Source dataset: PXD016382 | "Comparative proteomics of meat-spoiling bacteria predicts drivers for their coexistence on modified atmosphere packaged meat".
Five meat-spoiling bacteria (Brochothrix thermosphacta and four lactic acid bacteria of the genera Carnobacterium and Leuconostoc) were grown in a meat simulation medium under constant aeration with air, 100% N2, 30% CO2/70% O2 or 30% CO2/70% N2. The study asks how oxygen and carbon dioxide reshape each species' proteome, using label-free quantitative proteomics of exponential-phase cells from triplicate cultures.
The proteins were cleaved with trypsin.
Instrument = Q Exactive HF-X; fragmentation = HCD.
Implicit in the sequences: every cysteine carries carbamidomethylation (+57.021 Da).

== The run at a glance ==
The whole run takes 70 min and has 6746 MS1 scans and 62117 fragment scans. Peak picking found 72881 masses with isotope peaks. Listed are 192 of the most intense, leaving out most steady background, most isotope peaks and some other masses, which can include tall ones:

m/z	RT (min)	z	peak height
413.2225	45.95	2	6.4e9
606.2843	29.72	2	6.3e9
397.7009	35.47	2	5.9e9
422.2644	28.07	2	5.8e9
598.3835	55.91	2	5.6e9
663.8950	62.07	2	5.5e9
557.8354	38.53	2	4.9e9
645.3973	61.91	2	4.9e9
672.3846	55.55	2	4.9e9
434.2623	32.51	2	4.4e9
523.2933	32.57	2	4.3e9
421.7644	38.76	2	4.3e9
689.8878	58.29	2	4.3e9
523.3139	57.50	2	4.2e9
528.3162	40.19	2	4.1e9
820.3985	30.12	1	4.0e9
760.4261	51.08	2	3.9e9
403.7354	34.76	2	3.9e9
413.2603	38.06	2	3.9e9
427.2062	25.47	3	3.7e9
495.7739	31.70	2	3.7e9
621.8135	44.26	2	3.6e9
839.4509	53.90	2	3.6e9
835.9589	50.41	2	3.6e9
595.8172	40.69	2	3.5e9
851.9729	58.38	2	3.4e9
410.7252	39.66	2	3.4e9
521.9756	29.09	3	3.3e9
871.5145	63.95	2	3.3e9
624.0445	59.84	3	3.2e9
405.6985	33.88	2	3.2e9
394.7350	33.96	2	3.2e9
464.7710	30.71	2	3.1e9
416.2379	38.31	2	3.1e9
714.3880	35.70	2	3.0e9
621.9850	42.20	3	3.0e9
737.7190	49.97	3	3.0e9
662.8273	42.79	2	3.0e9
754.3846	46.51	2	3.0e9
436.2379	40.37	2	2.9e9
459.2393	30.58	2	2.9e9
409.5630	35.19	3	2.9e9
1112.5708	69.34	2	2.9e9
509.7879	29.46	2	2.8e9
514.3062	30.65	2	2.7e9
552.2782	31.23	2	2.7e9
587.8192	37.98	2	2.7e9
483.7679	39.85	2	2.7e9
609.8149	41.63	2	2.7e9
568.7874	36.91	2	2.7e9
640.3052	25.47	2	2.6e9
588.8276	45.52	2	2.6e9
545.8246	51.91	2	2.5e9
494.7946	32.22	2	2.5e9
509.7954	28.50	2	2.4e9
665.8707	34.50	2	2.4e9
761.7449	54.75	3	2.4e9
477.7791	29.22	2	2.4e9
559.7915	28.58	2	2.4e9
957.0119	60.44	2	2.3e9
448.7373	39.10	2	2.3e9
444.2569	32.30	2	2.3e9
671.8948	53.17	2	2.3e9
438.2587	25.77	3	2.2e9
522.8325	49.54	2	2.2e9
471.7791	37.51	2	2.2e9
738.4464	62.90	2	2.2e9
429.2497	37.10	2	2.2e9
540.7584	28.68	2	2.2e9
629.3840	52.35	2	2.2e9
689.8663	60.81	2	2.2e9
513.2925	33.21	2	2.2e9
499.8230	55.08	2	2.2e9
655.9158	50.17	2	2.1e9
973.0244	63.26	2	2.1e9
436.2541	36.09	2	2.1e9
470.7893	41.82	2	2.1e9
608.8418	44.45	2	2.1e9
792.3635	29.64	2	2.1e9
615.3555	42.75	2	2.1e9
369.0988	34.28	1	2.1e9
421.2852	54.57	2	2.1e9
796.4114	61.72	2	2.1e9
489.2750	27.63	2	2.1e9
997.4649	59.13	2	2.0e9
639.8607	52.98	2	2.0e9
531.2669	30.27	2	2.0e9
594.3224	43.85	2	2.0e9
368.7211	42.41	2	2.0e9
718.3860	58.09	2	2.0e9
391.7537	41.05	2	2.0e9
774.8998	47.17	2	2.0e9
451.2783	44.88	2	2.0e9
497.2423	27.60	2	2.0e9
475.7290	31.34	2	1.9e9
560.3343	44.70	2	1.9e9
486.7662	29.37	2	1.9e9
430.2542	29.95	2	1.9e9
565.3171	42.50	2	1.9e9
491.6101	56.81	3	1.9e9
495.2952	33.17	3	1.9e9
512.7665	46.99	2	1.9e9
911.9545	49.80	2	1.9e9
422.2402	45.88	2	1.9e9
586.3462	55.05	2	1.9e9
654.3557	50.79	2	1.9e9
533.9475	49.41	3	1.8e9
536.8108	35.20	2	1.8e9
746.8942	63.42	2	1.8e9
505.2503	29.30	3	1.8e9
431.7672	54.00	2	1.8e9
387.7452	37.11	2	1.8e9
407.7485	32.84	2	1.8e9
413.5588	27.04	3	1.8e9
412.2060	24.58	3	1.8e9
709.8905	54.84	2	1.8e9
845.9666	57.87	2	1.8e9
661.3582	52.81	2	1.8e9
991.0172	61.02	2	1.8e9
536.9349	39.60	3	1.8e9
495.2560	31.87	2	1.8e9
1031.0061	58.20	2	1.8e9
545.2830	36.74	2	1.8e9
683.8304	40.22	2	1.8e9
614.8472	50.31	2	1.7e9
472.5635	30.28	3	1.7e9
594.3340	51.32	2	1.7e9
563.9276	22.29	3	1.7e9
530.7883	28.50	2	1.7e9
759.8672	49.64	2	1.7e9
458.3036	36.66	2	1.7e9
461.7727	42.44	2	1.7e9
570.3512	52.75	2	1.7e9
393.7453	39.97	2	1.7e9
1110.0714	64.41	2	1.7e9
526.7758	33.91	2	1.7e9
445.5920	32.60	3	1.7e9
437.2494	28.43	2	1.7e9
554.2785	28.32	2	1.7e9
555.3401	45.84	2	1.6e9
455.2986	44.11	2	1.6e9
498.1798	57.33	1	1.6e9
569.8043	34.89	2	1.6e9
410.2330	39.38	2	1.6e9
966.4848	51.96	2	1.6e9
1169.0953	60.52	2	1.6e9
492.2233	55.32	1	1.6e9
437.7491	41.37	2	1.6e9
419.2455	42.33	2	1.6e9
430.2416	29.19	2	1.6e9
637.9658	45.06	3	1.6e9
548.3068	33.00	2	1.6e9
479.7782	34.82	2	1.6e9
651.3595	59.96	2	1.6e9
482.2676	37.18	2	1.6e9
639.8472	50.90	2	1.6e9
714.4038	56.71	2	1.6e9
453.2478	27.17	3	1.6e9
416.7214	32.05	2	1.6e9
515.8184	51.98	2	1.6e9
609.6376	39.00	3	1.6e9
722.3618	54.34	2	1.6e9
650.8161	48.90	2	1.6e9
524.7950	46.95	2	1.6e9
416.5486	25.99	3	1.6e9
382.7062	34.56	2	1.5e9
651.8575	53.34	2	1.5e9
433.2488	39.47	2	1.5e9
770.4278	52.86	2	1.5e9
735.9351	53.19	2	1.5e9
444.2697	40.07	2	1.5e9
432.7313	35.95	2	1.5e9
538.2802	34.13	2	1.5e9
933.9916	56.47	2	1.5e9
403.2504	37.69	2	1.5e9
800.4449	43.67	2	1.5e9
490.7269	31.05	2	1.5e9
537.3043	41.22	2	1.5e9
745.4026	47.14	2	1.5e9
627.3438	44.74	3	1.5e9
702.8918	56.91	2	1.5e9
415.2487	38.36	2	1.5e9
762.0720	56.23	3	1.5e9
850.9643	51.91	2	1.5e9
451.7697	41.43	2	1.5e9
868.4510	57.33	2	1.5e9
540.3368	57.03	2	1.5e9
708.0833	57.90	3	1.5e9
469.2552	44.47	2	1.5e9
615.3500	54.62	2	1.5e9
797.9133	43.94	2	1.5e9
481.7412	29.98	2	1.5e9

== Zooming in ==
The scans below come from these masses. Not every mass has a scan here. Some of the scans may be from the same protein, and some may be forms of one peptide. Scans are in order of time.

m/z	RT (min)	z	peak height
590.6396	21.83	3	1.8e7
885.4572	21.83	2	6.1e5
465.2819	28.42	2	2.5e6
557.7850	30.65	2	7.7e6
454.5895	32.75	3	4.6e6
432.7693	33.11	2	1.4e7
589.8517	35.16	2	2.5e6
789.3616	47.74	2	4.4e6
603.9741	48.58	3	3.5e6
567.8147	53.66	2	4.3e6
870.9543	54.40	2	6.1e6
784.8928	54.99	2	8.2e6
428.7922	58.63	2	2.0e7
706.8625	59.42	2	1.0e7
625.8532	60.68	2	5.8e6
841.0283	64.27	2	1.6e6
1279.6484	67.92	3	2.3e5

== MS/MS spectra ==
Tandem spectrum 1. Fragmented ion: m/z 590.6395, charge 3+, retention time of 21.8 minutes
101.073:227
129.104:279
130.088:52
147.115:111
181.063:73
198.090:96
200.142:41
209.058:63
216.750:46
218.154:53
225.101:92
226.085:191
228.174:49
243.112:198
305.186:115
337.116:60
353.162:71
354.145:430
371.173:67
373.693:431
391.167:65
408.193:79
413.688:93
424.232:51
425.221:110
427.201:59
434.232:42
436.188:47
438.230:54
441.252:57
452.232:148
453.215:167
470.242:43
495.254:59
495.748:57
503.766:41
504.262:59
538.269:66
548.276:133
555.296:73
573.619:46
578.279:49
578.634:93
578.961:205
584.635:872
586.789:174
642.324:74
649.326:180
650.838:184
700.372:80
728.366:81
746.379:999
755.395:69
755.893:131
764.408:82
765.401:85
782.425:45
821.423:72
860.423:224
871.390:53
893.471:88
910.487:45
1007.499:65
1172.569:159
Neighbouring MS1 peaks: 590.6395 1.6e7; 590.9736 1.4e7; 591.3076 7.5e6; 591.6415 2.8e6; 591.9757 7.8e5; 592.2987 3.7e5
Matched peaks:
* 101.073 = a1
* 129.104 = y1-H2O
* 130.088 = y1-NH3
* 147.115 = y1
* 200.142 = y2-H2O
* 218.154 = y2
* 225.101 = b2-H2O
* 226.085 = b2-NH3
* 228.174 = internal-VK
* 243.112 = b2
* 305.186 = y3
* 353.162 = b3-H2O
* 354.145 = b3-NH3
* 371.173 = b3
* 373.693 = y7++
* 427.201 = internal-PSQN
* 434.232 = y4
* 441.252 = internal-KPSQ
* 452.232 = b4-H2O
* 453.215 = b4-NH3
* 470.242 = b4
* 503.766 = b9-H2O++
* 548.276 = y5
* 578.279 = y11-NH3++
* 584.635 = precursor-H2O+++
* 586.789 = y11++
* 642.324 = y12-NH3++
* 649.326 = y6
* 650.838 = y12++
* 700.372 = y13++
* 728.366 = y7-H2O
* 746.379 = y7
* 755.395 = y14-H2O++
* 755.893 = y14-NH3++
* 764.408 = y14++
* 765.401 = b7-NH3
* 782.425 = b7
* 821.423 = y15++
* 860.423 = y8
* 910.487 = b8
* 1007.499 = b9-NH3
* 1172.569 = y11
Proposed peptide: QNQVKPSQNPTNESAK (prob. 99%)
Source protein: DNA replication protein DnaD (CKN69_10385, A0A2R8A0C7)

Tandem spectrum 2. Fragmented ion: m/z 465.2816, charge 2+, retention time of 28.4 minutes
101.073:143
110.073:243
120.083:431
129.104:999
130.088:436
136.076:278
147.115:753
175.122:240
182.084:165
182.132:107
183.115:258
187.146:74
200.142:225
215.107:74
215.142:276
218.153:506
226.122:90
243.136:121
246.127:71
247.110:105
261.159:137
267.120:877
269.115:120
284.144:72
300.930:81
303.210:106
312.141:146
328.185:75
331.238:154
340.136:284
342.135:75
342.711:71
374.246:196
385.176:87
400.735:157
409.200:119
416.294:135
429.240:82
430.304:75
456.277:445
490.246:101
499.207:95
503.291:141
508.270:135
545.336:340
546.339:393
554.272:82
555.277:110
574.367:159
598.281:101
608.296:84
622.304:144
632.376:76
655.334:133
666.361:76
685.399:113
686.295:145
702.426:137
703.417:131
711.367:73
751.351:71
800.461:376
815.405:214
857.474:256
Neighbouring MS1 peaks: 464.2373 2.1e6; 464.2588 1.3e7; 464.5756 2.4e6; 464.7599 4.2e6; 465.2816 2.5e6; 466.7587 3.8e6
Matched peaks:
* 101.073 = a1
* 130.088 = y1-NH3
* 147.115 = y1
* 200.142 = a2
* 342.711 = y7-H2O++
* 374.246 = y4
* 456.277 = precursor-H2O++
* 574.367 = y6
* 666.361 = b7-H2O
* 685.399 = y7-NH3
* 702.426 = y7
Proposed peptide: QVQTVAGVK (prob. 98%)
Source protein: ABC transporter permease (CKN69_01255, A0A7Z8D0U4)

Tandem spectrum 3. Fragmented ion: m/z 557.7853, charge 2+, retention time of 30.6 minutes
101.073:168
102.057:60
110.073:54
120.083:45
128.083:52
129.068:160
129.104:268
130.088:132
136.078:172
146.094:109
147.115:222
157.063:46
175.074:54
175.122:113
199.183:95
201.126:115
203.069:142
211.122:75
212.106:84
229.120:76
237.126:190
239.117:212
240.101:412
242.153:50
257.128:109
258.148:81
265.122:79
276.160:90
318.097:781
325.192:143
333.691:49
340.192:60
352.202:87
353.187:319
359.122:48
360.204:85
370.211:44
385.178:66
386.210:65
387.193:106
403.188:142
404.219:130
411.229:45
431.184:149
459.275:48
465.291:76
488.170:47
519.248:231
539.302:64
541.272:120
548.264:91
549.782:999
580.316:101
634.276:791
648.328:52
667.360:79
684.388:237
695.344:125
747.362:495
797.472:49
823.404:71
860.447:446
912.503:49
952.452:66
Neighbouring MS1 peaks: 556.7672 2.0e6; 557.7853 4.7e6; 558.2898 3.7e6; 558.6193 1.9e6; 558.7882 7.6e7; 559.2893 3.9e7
Matched peaks:
* 101.073 = imm. Q
* 175.074 = a2
* 175.122 = y1
* 203.069 = b2
* 318.097 = b3
* 360.204 = y3
* 403.188 = a4
* 431.184 = b4
* 459.275 = y4
* 539.302 = y5-NH3
* 667.360 = y6-NH3
* 684.388 = y6
* 797.472 = y7
* 912.503 = y8
Proposed peptide: SDDLQPVANR (prob. 99%)
Source protein: ABC transporter permease (CKN69_01255, A0A7Z8D0U4)

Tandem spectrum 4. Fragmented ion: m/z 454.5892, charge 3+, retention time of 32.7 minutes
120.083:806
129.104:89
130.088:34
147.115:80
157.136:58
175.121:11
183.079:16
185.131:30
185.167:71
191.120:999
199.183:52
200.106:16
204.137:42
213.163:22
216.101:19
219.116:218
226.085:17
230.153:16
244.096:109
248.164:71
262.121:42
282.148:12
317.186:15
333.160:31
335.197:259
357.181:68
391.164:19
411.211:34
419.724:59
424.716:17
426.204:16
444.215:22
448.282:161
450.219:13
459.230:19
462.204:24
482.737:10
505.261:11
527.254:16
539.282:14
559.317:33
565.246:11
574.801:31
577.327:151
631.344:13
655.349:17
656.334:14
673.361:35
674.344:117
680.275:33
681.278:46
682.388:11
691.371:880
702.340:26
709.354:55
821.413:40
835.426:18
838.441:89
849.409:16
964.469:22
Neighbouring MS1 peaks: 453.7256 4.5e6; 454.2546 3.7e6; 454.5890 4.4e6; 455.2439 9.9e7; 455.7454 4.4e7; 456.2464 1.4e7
Matched peaks:
* 129.104 = y1-H2O
* 130.088 = y1-NH3
* 147.115 = y1
* 185.167 = a2
* 204.137 = y2
* 213.163 = b2
* 482.737 = y9++
* 539.282 = y10++
* 574.801 = y11++
* 631.344 = y12++
* 835.426 = y8
* 964.469 = y9
Proposed peptide: VLAIETDKTADGK via the M+1 peak (prob. 90%)
Source protein: DNA replication protein DnaD (CKN69_10385, A0A2R8A0C7)

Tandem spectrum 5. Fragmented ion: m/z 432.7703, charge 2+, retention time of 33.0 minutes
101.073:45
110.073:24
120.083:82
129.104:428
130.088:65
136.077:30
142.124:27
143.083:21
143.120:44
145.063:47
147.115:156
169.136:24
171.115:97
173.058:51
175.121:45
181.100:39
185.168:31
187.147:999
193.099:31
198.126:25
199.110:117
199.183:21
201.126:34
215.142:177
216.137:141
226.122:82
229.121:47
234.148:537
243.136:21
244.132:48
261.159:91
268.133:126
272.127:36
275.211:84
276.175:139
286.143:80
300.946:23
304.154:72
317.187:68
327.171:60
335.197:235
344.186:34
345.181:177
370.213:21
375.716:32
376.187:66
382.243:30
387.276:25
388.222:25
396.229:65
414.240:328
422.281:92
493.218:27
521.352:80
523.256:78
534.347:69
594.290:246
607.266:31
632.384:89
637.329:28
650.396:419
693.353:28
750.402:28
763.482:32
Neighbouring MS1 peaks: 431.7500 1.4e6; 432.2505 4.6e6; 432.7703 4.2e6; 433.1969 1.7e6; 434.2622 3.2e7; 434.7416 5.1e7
Matched peaks:
* 120.083 = imm. F
* 129.104 = y1-H2O
* 130.088 = y1-NH3
* 147.115 = y1
* 187.147 = a2
* 215.142 = b2
* 275.211 = y2
* 317.187 = y5-NH3++
* 344.186 = b3
* 382.243 = y6++
* 422.281 = y3
* 521.352 = y4
* 632.384 = y5-H2O
* 650.396 = y5
* 763.482 = y6
Proposed peptide: TIEVFKK (prob. 99%)
Source protein: Haloacid dehalogenase (CKN69_10680, A0A7Z8G4B0)
Probably co-isolated: DGVAFDGGK, 2+, precursor 433.21. Ions: b2 173.058, y3 261.159, b3 272.127, y4 376.187, y5 523.256

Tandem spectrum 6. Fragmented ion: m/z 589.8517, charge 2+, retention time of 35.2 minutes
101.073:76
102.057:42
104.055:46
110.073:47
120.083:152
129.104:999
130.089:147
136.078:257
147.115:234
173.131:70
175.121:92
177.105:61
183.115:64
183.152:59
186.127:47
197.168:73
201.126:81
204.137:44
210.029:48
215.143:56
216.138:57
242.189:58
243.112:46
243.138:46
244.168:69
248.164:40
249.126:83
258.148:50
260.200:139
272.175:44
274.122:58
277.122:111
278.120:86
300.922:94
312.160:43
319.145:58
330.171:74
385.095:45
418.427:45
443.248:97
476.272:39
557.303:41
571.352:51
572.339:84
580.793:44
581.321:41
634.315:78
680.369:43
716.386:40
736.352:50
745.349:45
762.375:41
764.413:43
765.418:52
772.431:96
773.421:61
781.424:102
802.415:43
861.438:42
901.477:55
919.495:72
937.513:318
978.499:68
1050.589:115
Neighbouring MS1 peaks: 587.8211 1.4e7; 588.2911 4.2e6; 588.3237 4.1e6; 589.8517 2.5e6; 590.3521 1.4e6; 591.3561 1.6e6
Matched peaks:
* 101.073 = imm. Q
* 102.057 = imm. E
* 129.104 = y1-H2O
* 130.089 = y1-NH3
* 136.078 = imm. Y
* 147.115 = y1
* 242.189 = b2
* 258.148 = internal-GVT
* 260.200 = y2
* 680.369 = y5
* 772.431 = b7-H2O
* 773.421 = b7-NH3
* 781.424 = y6
* 901.477 = b8-H2O
* 919.495 = b8
* 937.513 = y8
* 1050.589 = y9
Proposed peptide: KIGVTYQEIK (prob. 99%)
Source protein: ABC3 transporter permease C-terminal domain-containing protein (CKN69_08230, A0A7Z8G4F3)

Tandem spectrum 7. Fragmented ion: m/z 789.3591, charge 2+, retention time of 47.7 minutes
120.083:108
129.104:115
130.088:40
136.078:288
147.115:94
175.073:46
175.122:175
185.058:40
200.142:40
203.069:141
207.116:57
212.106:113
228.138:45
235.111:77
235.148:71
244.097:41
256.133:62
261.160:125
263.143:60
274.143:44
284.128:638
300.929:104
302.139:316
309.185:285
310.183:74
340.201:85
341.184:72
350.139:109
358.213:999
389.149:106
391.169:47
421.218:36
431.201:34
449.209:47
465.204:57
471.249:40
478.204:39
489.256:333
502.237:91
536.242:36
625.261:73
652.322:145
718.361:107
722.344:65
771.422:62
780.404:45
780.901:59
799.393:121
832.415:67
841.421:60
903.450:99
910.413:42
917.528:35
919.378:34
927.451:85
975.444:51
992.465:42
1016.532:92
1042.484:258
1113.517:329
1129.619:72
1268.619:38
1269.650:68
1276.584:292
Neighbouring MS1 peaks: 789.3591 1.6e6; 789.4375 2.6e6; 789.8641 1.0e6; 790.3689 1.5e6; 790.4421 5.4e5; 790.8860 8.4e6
Matched peaks:
* 120.083 = imm. F
* 129.104 = y1-H2O
* 130.088 = y1-NH3
* 136.078 = imm. Y
* 147.115 = y1
* 175.073 = a2
* 185.058 = b2-H2O
* 203.069 = b2
* 207.116 = internal-YA-CO
* 212.106 = internal-PN
* 235.111 = internal-YA
* 235.148 = internal-VY-CO
* 244.097 = internal-DQ
* 261.160 = y2
* 263.143 = internal-VY
* 274.143 = a3
* 284.128 = b3-H2O
* 302.139 = b3
* 340.201 = y3-H2O
* 341.184 = y3-NH3
* 350.139 = internal-YAD
* 358.213 = y3
* 391.169 = internal-DQF
* 449.209 = internal-VYAD
* 465.204 = b4
* 489.256 = y4
* 536.242 = b5
* 652.322 = y5
* 799.393 = y6
* 927.451 = y7
* 1042.484 = y8
* 1113.517 = y9
* 1276.584 = y10
Proposed peptide: DSVYADQFYMPNK (prob. 99%)
Source protein: Haloacid dehalogenase (CKN69_10680, A0A7Z8G4B0)

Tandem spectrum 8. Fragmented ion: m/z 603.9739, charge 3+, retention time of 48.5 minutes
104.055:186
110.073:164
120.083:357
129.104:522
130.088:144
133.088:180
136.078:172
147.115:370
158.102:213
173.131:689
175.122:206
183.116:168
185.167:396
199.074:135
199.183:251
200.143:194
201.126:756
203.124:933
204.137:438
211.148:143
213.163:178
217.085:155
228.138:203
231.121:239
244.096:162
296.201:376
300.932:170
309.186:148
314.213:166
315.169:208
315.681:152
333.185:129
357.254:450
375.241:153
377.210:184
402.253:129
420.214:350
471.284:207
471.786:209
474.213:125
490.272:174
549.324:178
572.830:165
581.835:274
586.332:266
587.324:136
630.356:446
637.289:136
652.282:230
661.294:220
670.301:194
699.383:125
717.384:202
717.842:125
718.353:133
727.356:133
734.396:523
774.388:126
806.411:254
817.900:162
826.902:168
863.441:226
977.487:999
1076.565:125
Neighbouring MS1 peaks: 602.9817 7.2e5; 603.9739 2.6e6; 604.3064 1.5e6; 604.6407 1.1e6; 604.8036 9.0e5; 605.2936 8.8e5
Matched peaks: none made
Proposed peptide: not identified

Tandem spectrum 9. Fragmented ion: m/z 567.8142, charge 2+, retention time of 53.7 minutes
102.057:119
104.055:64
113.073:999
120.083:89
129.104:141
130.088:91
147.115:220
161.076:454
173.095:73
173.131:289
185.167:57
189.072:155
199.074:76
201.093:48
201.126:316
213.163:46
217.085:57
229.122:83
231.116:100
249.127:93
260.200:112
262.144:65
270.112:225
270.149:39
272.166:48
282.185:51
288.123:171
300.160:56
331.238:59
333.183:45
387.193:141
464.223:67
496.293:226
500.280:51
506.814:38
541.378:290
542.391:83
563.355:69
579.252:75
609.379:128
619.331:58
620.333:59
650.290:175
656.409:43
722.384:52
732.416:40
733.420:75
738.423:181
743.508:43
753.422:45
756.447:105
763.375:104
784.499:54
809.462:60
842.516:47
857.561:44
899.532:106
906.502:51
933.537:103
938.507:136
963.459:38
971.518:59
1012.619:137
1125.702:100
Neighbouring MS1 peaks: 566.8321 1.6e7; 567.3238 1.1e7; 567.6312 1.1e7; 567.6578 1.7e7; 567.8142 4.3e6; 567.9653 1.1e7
Matched peaks:
* 104.055 = imm. M
* 129.104 = y1-H2O
* 130.088 = y1-NH3
* 147.115 = y1
* 201.126 = a2
* 229.122 = b2
* 260.200 = y2
* 272.166 = a3
* 300.160 = b3
* 722.384 = y6
* 906.502 = y8
Proposed peptide: DIALDM(+15.99)LSLK (prob. 90%)
Source protein: Haloacid dehalogenase (CKN69_10680, A0A7Z8G4B0)
Probably co-isolated: RIPEIEAEIADMADK, 3+, precursor 567.63. Ions: y2 262.144, y3 333.183, y4 464.223, b4 496.293, y5 579.252, b5 609.379, y6 650.290, b6 738.423, y7 763.375, b7 809.462, b8 938.507, y9 963.459

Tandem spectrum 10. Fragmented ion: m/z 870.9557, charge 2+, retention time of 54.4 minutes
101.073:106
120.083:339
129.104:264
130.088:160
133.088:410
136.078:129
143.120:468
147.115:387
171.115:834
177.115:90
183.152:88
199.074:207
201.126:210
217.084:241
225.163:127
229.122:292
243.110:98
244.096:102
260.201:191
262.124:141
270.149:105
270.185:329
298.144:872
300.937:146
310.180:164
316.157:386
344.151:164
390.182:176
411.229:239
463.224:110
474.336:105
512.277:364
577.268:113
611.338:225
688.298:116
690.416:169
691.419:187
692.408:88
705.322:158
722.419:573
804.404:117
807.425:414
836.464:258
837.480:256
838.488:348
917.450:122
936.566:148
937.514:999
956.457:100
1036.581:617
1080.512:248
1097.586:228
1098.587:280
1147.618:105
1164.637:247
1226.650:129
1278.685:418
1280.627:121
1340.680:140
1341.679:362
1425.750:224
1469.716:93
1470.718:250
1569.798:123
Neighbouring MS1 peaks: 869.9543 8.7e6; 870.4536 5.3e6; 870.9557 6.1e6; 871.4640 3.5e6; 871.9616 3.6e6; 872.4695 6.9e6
Matched peaks:
* 101.073 = imm. Q
* 120.083 = imm. F
* 129.104 = y1-H2O
* 130.088 = y1-NH3
* 136.078 = imm. Y
* 147.115 = y1
* 199.074 = b2-H2O
* 201.126 = internal-TV
* 217.084 = b2
* 243.110 = internal-NQ
* 262.124 = internal-FN
* 298.144 = b3-H2O
* 310.180 = y2
* 316.157 = b3
* 390.182 = internal-FNQ
* 411.229 = y3
* 463.224 = b4
* 512.277 = y4
* 577.268 = b5
* 688.298 = b6-NH3
* 705.322 = b6
* 722.419 = y6
* 804.404 = b7
* 836.464 = y7
* 937.514 = y8
* 1036.581 = y9
* 1147.618 = y10-NH3
* 1164.637 = y10
* 1278.685 = y11
* 1425.750 = y12
Proposed peptide: DTVFNQVTNPLTTYK (prob. 99%)
Source protein: ABC3 transporter permease C-terminal domain-containing protein (CKN69_08230, A0A7Z8G4F3)

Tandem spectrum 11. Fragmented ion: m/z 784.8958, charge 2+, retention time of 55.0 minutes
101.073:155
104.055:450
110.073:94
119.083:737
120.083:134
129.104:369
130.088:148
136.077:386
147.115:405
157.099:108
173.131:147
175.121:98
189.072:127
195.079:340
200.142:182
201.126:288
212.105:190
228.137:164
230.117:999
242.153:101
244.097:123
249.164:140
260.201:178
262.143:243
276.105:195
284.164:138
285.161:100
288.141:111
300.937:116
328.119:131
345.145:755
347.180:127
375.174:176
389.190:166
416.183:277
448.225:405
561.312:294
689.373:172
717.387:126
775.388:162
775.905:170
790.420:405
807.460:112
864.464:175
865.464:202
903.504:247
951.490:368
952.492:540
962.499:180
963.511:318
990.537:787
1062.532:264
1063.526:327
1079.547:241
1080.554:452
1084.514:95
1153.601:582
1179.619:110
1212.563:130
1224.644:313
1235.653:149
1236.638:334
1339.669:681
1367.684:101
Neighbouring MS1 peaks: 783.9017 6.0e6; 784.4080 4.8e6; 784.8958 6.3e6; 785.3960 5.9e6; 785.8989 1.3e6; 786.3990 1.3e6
Matched peaks:
* 101.073 = imm. Q
* 129.104 = y1-H2O
* 130.088 = y1-NH3
* 136.077 = imm. Y
* 147.115 = y1
* 173.131 = internal-SL-CO
* 201.126 = internal-SL
* 212.105 = b2-H2O
* 230.117 = b2
* 242.153 = internal-QL
* 244.097 = internal-QD
* 262.143 = y2
* 328.119 = b3-NH3
* 345.145 = b3
* 416.183 = b4
* 448.225 = y3
* 561.312 = y4
* 689.373 = y5
* 790.420 = y6
* 903.504 = y7
* 990.537 = y8
* 1153.601 = y9
* 1224.644 = y10
* 1339.669 = y11
Proposed peptide: TQDAYSLTQLWDK (prob. 99%)
Source protein: DNA replication protein DnaD (CKN69_10385, A0A2R8A0C7)

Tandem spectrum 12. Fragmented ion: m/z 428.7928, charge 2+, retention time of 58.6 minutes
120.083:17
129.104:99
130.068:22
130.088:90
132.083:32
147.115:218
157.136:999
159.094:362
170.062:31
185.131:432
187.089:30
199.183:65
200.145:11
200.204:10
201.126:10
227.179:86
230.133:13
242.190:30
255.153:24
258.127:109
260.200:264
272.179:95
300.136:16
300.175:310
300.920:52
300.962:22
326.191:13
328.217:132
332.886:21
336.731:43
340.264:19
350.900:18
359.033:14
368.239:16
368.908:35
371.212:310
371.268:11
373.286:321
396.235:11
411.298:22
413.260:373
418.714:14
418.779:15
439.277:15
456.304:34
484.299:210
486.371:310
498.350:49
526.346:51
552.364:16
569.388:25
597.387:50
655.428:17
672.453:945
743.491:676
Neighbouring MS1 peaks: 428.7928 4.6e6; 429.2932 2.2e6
Matched peaks:
* 129.104 = y1-H2O
* 130.088 = y1-NH3
* 147.115 = y1
* 157.136 = a2
* 159.094 = imm. W
* 185.131 = b2
* 199.183 = internal-LL-CO
* 227.179 = internal-LL
* 230.133 = internal-AW-CO
* 242.190 = y2-H2O
* 258.127 = internal-AW
* 260.200 = y2
* 272.179 = internal-WL-CO
* 300.175 = internal-WL
* 328.217 = y5-NH3++
* 336.731 = y5++
* 340.264 = internal-LLI
* 371.212 = b3
* 373.286 = y3
* 413.260 = internal-WLL
* 456.304 = a4
* 484.299 = b4
* 486.371 = y4
* 526.346 = internal-WLLI
* 569.388 = a5
* 597.387 = b5
* 655.428 = y5-NH3
* 672.453 = y5
* 743.491 = y6
Proposed peptide: LAWLLIK (prob. 99%)
Source protein: DNA replication protein DnaD (CKN69_10385, A0A2R8A0C7)

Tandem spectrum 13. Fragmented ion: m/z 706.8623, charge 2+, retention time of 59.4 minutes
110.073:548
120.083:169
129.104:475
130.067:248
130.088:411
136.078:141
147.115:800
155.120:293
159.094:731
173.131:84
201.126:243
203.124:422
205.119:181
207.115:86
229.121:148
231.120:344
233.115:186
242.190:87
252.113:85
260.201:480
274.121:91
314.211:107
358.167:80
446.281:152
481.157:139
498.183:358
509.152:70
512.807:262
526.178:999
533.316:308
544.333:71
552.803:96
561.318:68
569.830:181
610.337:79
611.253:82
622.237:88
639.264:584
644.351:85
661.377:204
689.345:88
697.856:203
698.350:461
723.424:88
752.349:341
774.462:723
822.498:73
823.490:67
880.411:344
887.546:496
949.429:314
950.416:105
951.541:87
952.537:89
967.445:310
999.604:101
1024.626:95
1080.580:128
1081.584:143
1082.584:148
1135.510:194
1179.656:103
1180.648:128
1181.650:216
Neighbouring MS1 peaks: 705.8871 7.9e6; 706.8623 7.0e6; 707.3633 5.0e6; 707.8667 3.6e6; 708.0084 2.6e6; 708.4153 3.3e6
Matched peaks:
* 110.073 = imm. H
* 129.104 = y1-H2O
* 130.088 = y1-NH3
* 147.115 = y1
* 159.094 = imm. W
* 242.190 = y2-H2O
* 252.113 = internal-NH
* 260.201 = y2
* 274.121 = internal-SW
* 446.281 = y3
* 498.183 = a4
* 509.152 = b4-NH3
* 512.807 = y8++
* 526.178 = b4
* 533.316 = y4
* 561.318 = y9-NH3++
* 569.830 = y9++
* 622.237 = b5-NH3
* 639.264 = b5
* 644.351 = y5-NH3
* 661.377 = y5
* 697.856 = precursor-H2O++
* 698.350 = precursor-NH3++
* 752.349 = b6
* 774.462 = y6
* 880.411 = b7
* 887.546 = y7
* 949.429 = b8-H2O
* 950.416 = b8-NH3
* 967.445 = b8
* 1135.510 = b9-H2O
Proposed peptide: (+27.99)-MDNHILQSWLK (prob. 85%)
Source protein: a variant or close relative of DNA replication protein DnaD (CKN69_10385, A0A2R8A0C7)

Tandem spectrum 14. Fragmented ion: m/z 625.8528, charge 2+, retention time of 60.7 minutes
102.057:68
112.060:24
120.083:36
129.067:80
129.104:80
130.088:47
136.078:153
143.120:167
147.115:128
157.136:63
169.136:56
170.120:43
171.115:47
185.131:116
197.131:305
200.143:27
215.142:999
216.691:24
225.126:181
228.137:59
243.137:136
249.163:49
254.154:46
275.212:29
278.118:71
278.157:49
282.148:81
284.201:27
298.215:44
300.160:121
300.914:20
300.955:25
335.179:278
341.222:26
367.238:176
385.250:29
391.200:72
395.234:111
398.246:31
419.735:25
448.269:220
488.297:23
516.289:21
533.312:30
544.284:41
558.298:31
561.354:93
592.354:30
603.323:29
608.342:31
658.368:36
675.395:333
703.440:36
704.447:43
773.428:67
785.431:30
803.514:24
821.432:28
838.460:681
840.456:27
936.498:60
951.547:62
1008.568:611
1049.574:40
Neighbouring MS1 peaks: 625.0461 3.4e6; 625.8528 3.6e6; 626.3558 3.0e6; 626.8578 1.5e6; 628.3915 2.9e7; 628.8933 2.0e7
Matched peaks:
* 102.057 = a1
* 129.104 = y1-H2O
* 130.088 = y1-NH3
* 136.078 = imm. Y
* 143.120 = internal-IG-CO
* 147.115 = y1
* 171.115 = internal-IG
* 200.143 = internal-NI-CO
* 215.142 = a2
* 225.126 = b2-H2O
* 228.137 = internal-NI
* 243.137 = b2
* 278.118 = internal-YN
* 278.157 = y2
* 282.148 = b3-H2O
* 284.201 = internal-IGL
* 300.160 = b3
* 335.179 = y3
* 341.222 = internal-NIL
* 391.200 = internal-LYN
* 395.234 = b4-H2O
* 398.246 = internal-NILG
* 419.735 = y7++
* 448.269 = y4
* 558.298 = b5-H2O
* 561.354 = y5
* 658.368 = y6-NH3
* 675.395 = y6
* 785.431 = b7-H2O
* 821.432 = y7-NH3
* 838.460 = y7
* 951.547 = y8
* 1008.568 = y9
Proposed peptide: EIGLYNILGMK (prob. 99%)
Source protein: ABC3 transporter permease C-terminal domain-containing protein (CKN69_08230, A0A7Z8G4F3)

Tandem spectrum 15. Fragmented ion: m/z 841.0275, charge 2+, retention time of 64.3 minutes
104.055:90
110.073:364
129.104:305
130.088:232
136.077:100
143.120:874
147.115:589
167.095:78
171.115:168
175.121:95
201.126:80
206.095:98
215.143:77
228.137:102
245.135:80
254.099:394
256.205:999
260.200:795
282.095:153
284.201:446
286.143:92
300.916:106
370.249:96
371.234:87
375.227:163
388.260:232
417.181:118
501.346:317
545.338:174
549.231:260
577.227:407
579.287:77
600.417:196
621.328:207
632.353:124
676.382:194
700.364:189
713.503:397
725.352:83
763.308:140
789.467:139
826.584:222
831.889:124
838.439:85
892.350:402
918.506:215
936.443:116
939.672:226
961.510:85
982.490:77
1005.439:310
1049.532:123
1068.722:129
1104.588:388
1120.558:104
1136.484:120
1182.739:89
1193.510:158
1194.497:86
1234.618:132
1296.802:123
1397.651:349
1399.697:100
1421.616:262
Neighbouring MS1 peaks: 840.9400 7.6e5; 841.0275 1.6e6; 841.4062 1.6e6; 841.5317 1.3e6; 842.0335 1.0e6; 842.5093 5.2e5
Matched peaks:
* 129.104 = y1-H2O
* 130.088 = y1-NH3
* 143.120 = a2
* 147.115 = y1
* 171.115 = b2
* 215.143 = internal-LT
* 256.205 = a3
* 260.200 = y2
* 284.201 = b3
* 370.249 = y3-H2O
* 371.234 = y3-NH3
* 388.260 = y3
* 501.346 = y4
* 600.417 = y5
* 713.503 = y6
* 725.352 = b7-NH3
* 826.584 = y7
* 838.439 = b8-NH3
* 939.672 = y8
* 1068.722 = y9
* 1296.802 = y11
Proposed peptide: IGLTNNELILVIQLK (prob. 99%)
Source protein: DNA replication protein DnaD (CKN69_10385, A0A2R8A0C7)

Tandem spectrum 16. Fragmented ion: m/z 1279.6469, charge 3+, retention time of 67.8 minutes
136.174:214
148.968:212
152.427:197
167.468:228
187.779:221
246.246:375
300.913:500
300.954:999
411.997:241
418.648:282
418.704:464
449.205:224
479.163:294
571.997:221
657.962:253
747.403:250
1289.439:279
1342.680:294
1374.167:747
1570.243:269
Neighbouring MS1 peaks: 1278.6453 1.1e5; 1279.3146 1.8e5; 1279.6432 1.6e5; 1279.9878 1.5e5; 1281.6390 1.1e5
Matched peaks: none made
Proposed peptide: no peptide assigned

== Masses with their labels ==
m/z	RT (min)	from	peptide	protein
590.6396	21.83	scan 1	QNQVKPSQNPTNESAK	DNA replication protein DnaD (A0A2R8A0C7)
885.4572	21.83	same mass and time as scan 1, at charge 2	QNQVKPSQNPTNESAK	DNA replication protein DnaD (A0A2R8A0C7)
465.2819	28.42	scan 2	QVQTVAGVK	ABC transporter permease (A0A7Z8D0U4)
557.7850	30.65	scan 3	SDDLQPVANR	ABC transporter permease (A0A7Z8D0U4)
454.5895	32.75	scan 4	VLAIETDKTADGK via the M+1 peak	DNA replication protein DnaD (A0A2R8A0C7)
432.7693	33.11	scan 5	TIEVFKK	Haloacid dehalogenase (A0A7Z8G4B0)
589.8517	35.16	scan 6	KIGVTYQEIK	ABC3 transporter permease C-terminal domain-containing protein (A0A7Z8G4F3)
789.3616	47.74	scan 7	DSVYADQFYMPNK	Haloacid dehalogenase (A0A7Z8G4B0)
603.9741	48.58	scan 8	unassigned	-
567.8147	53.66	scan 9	DIALDM(+15.99)LSLK	Haloacid dehalogenase (A0A7Z8G4B0)
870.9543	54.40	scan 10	DTVFNQVTNPLTTYK	ABC3 transporter permease C-terminal domain-containing protein (A0A7Z8G4F3)
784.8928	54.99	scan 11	TQDAYSLTQLWDK	DNA replication protein DnaD (A0A2R8A0C7)
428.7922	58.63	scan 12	LAWLLIK	DNA replication protein DnaD (A0A2R8A0C7)
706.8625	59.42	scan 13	(+27.99)-MDNHILQSWLK	a variant or close relative of DNA replication protein DnaD (A0A2R8A0C7)
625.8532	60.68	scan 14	EIGLYNILGMK	ABC3 transporter permease C-terminal domain-containing protein (A0A7Z8G4F3)
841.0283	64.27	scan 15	IGLTNNELILVIQLK	DNA replication protein DnaD (A0A2R8A0C7)
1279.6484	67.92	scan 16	unassigned	-

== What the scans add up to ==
- Scans 1, 4, 11, 12, 13 and 15: 6 peptides of DNA replication protein DnaD (CKN69_10385, A0A2R8A0C7) or of its close relatives.
- Scans 2 and 3: 2 peptides of ABC transporter permease (CKN69_01255, A0A7Z8D0U4). These scans cover residues 94-102 and 239-248 of its 409 residues.
- Scans 5, 7 and 9: 3 peptides of Haloacid dehalogenase (CKN69_10680, A0A7Z8G4B0). These scans cover residues 25-31, 90-99 and 113-125 of its 270 residues.
- Scans 6, 10 and 14: 3 peptides of ABC3 transporter permease C-terminal domain-containing protein (CKN69_08230, A0A7Z8G4F3). These scans cover residues 87-97, 469-483 and 585-594 of its 668 residues.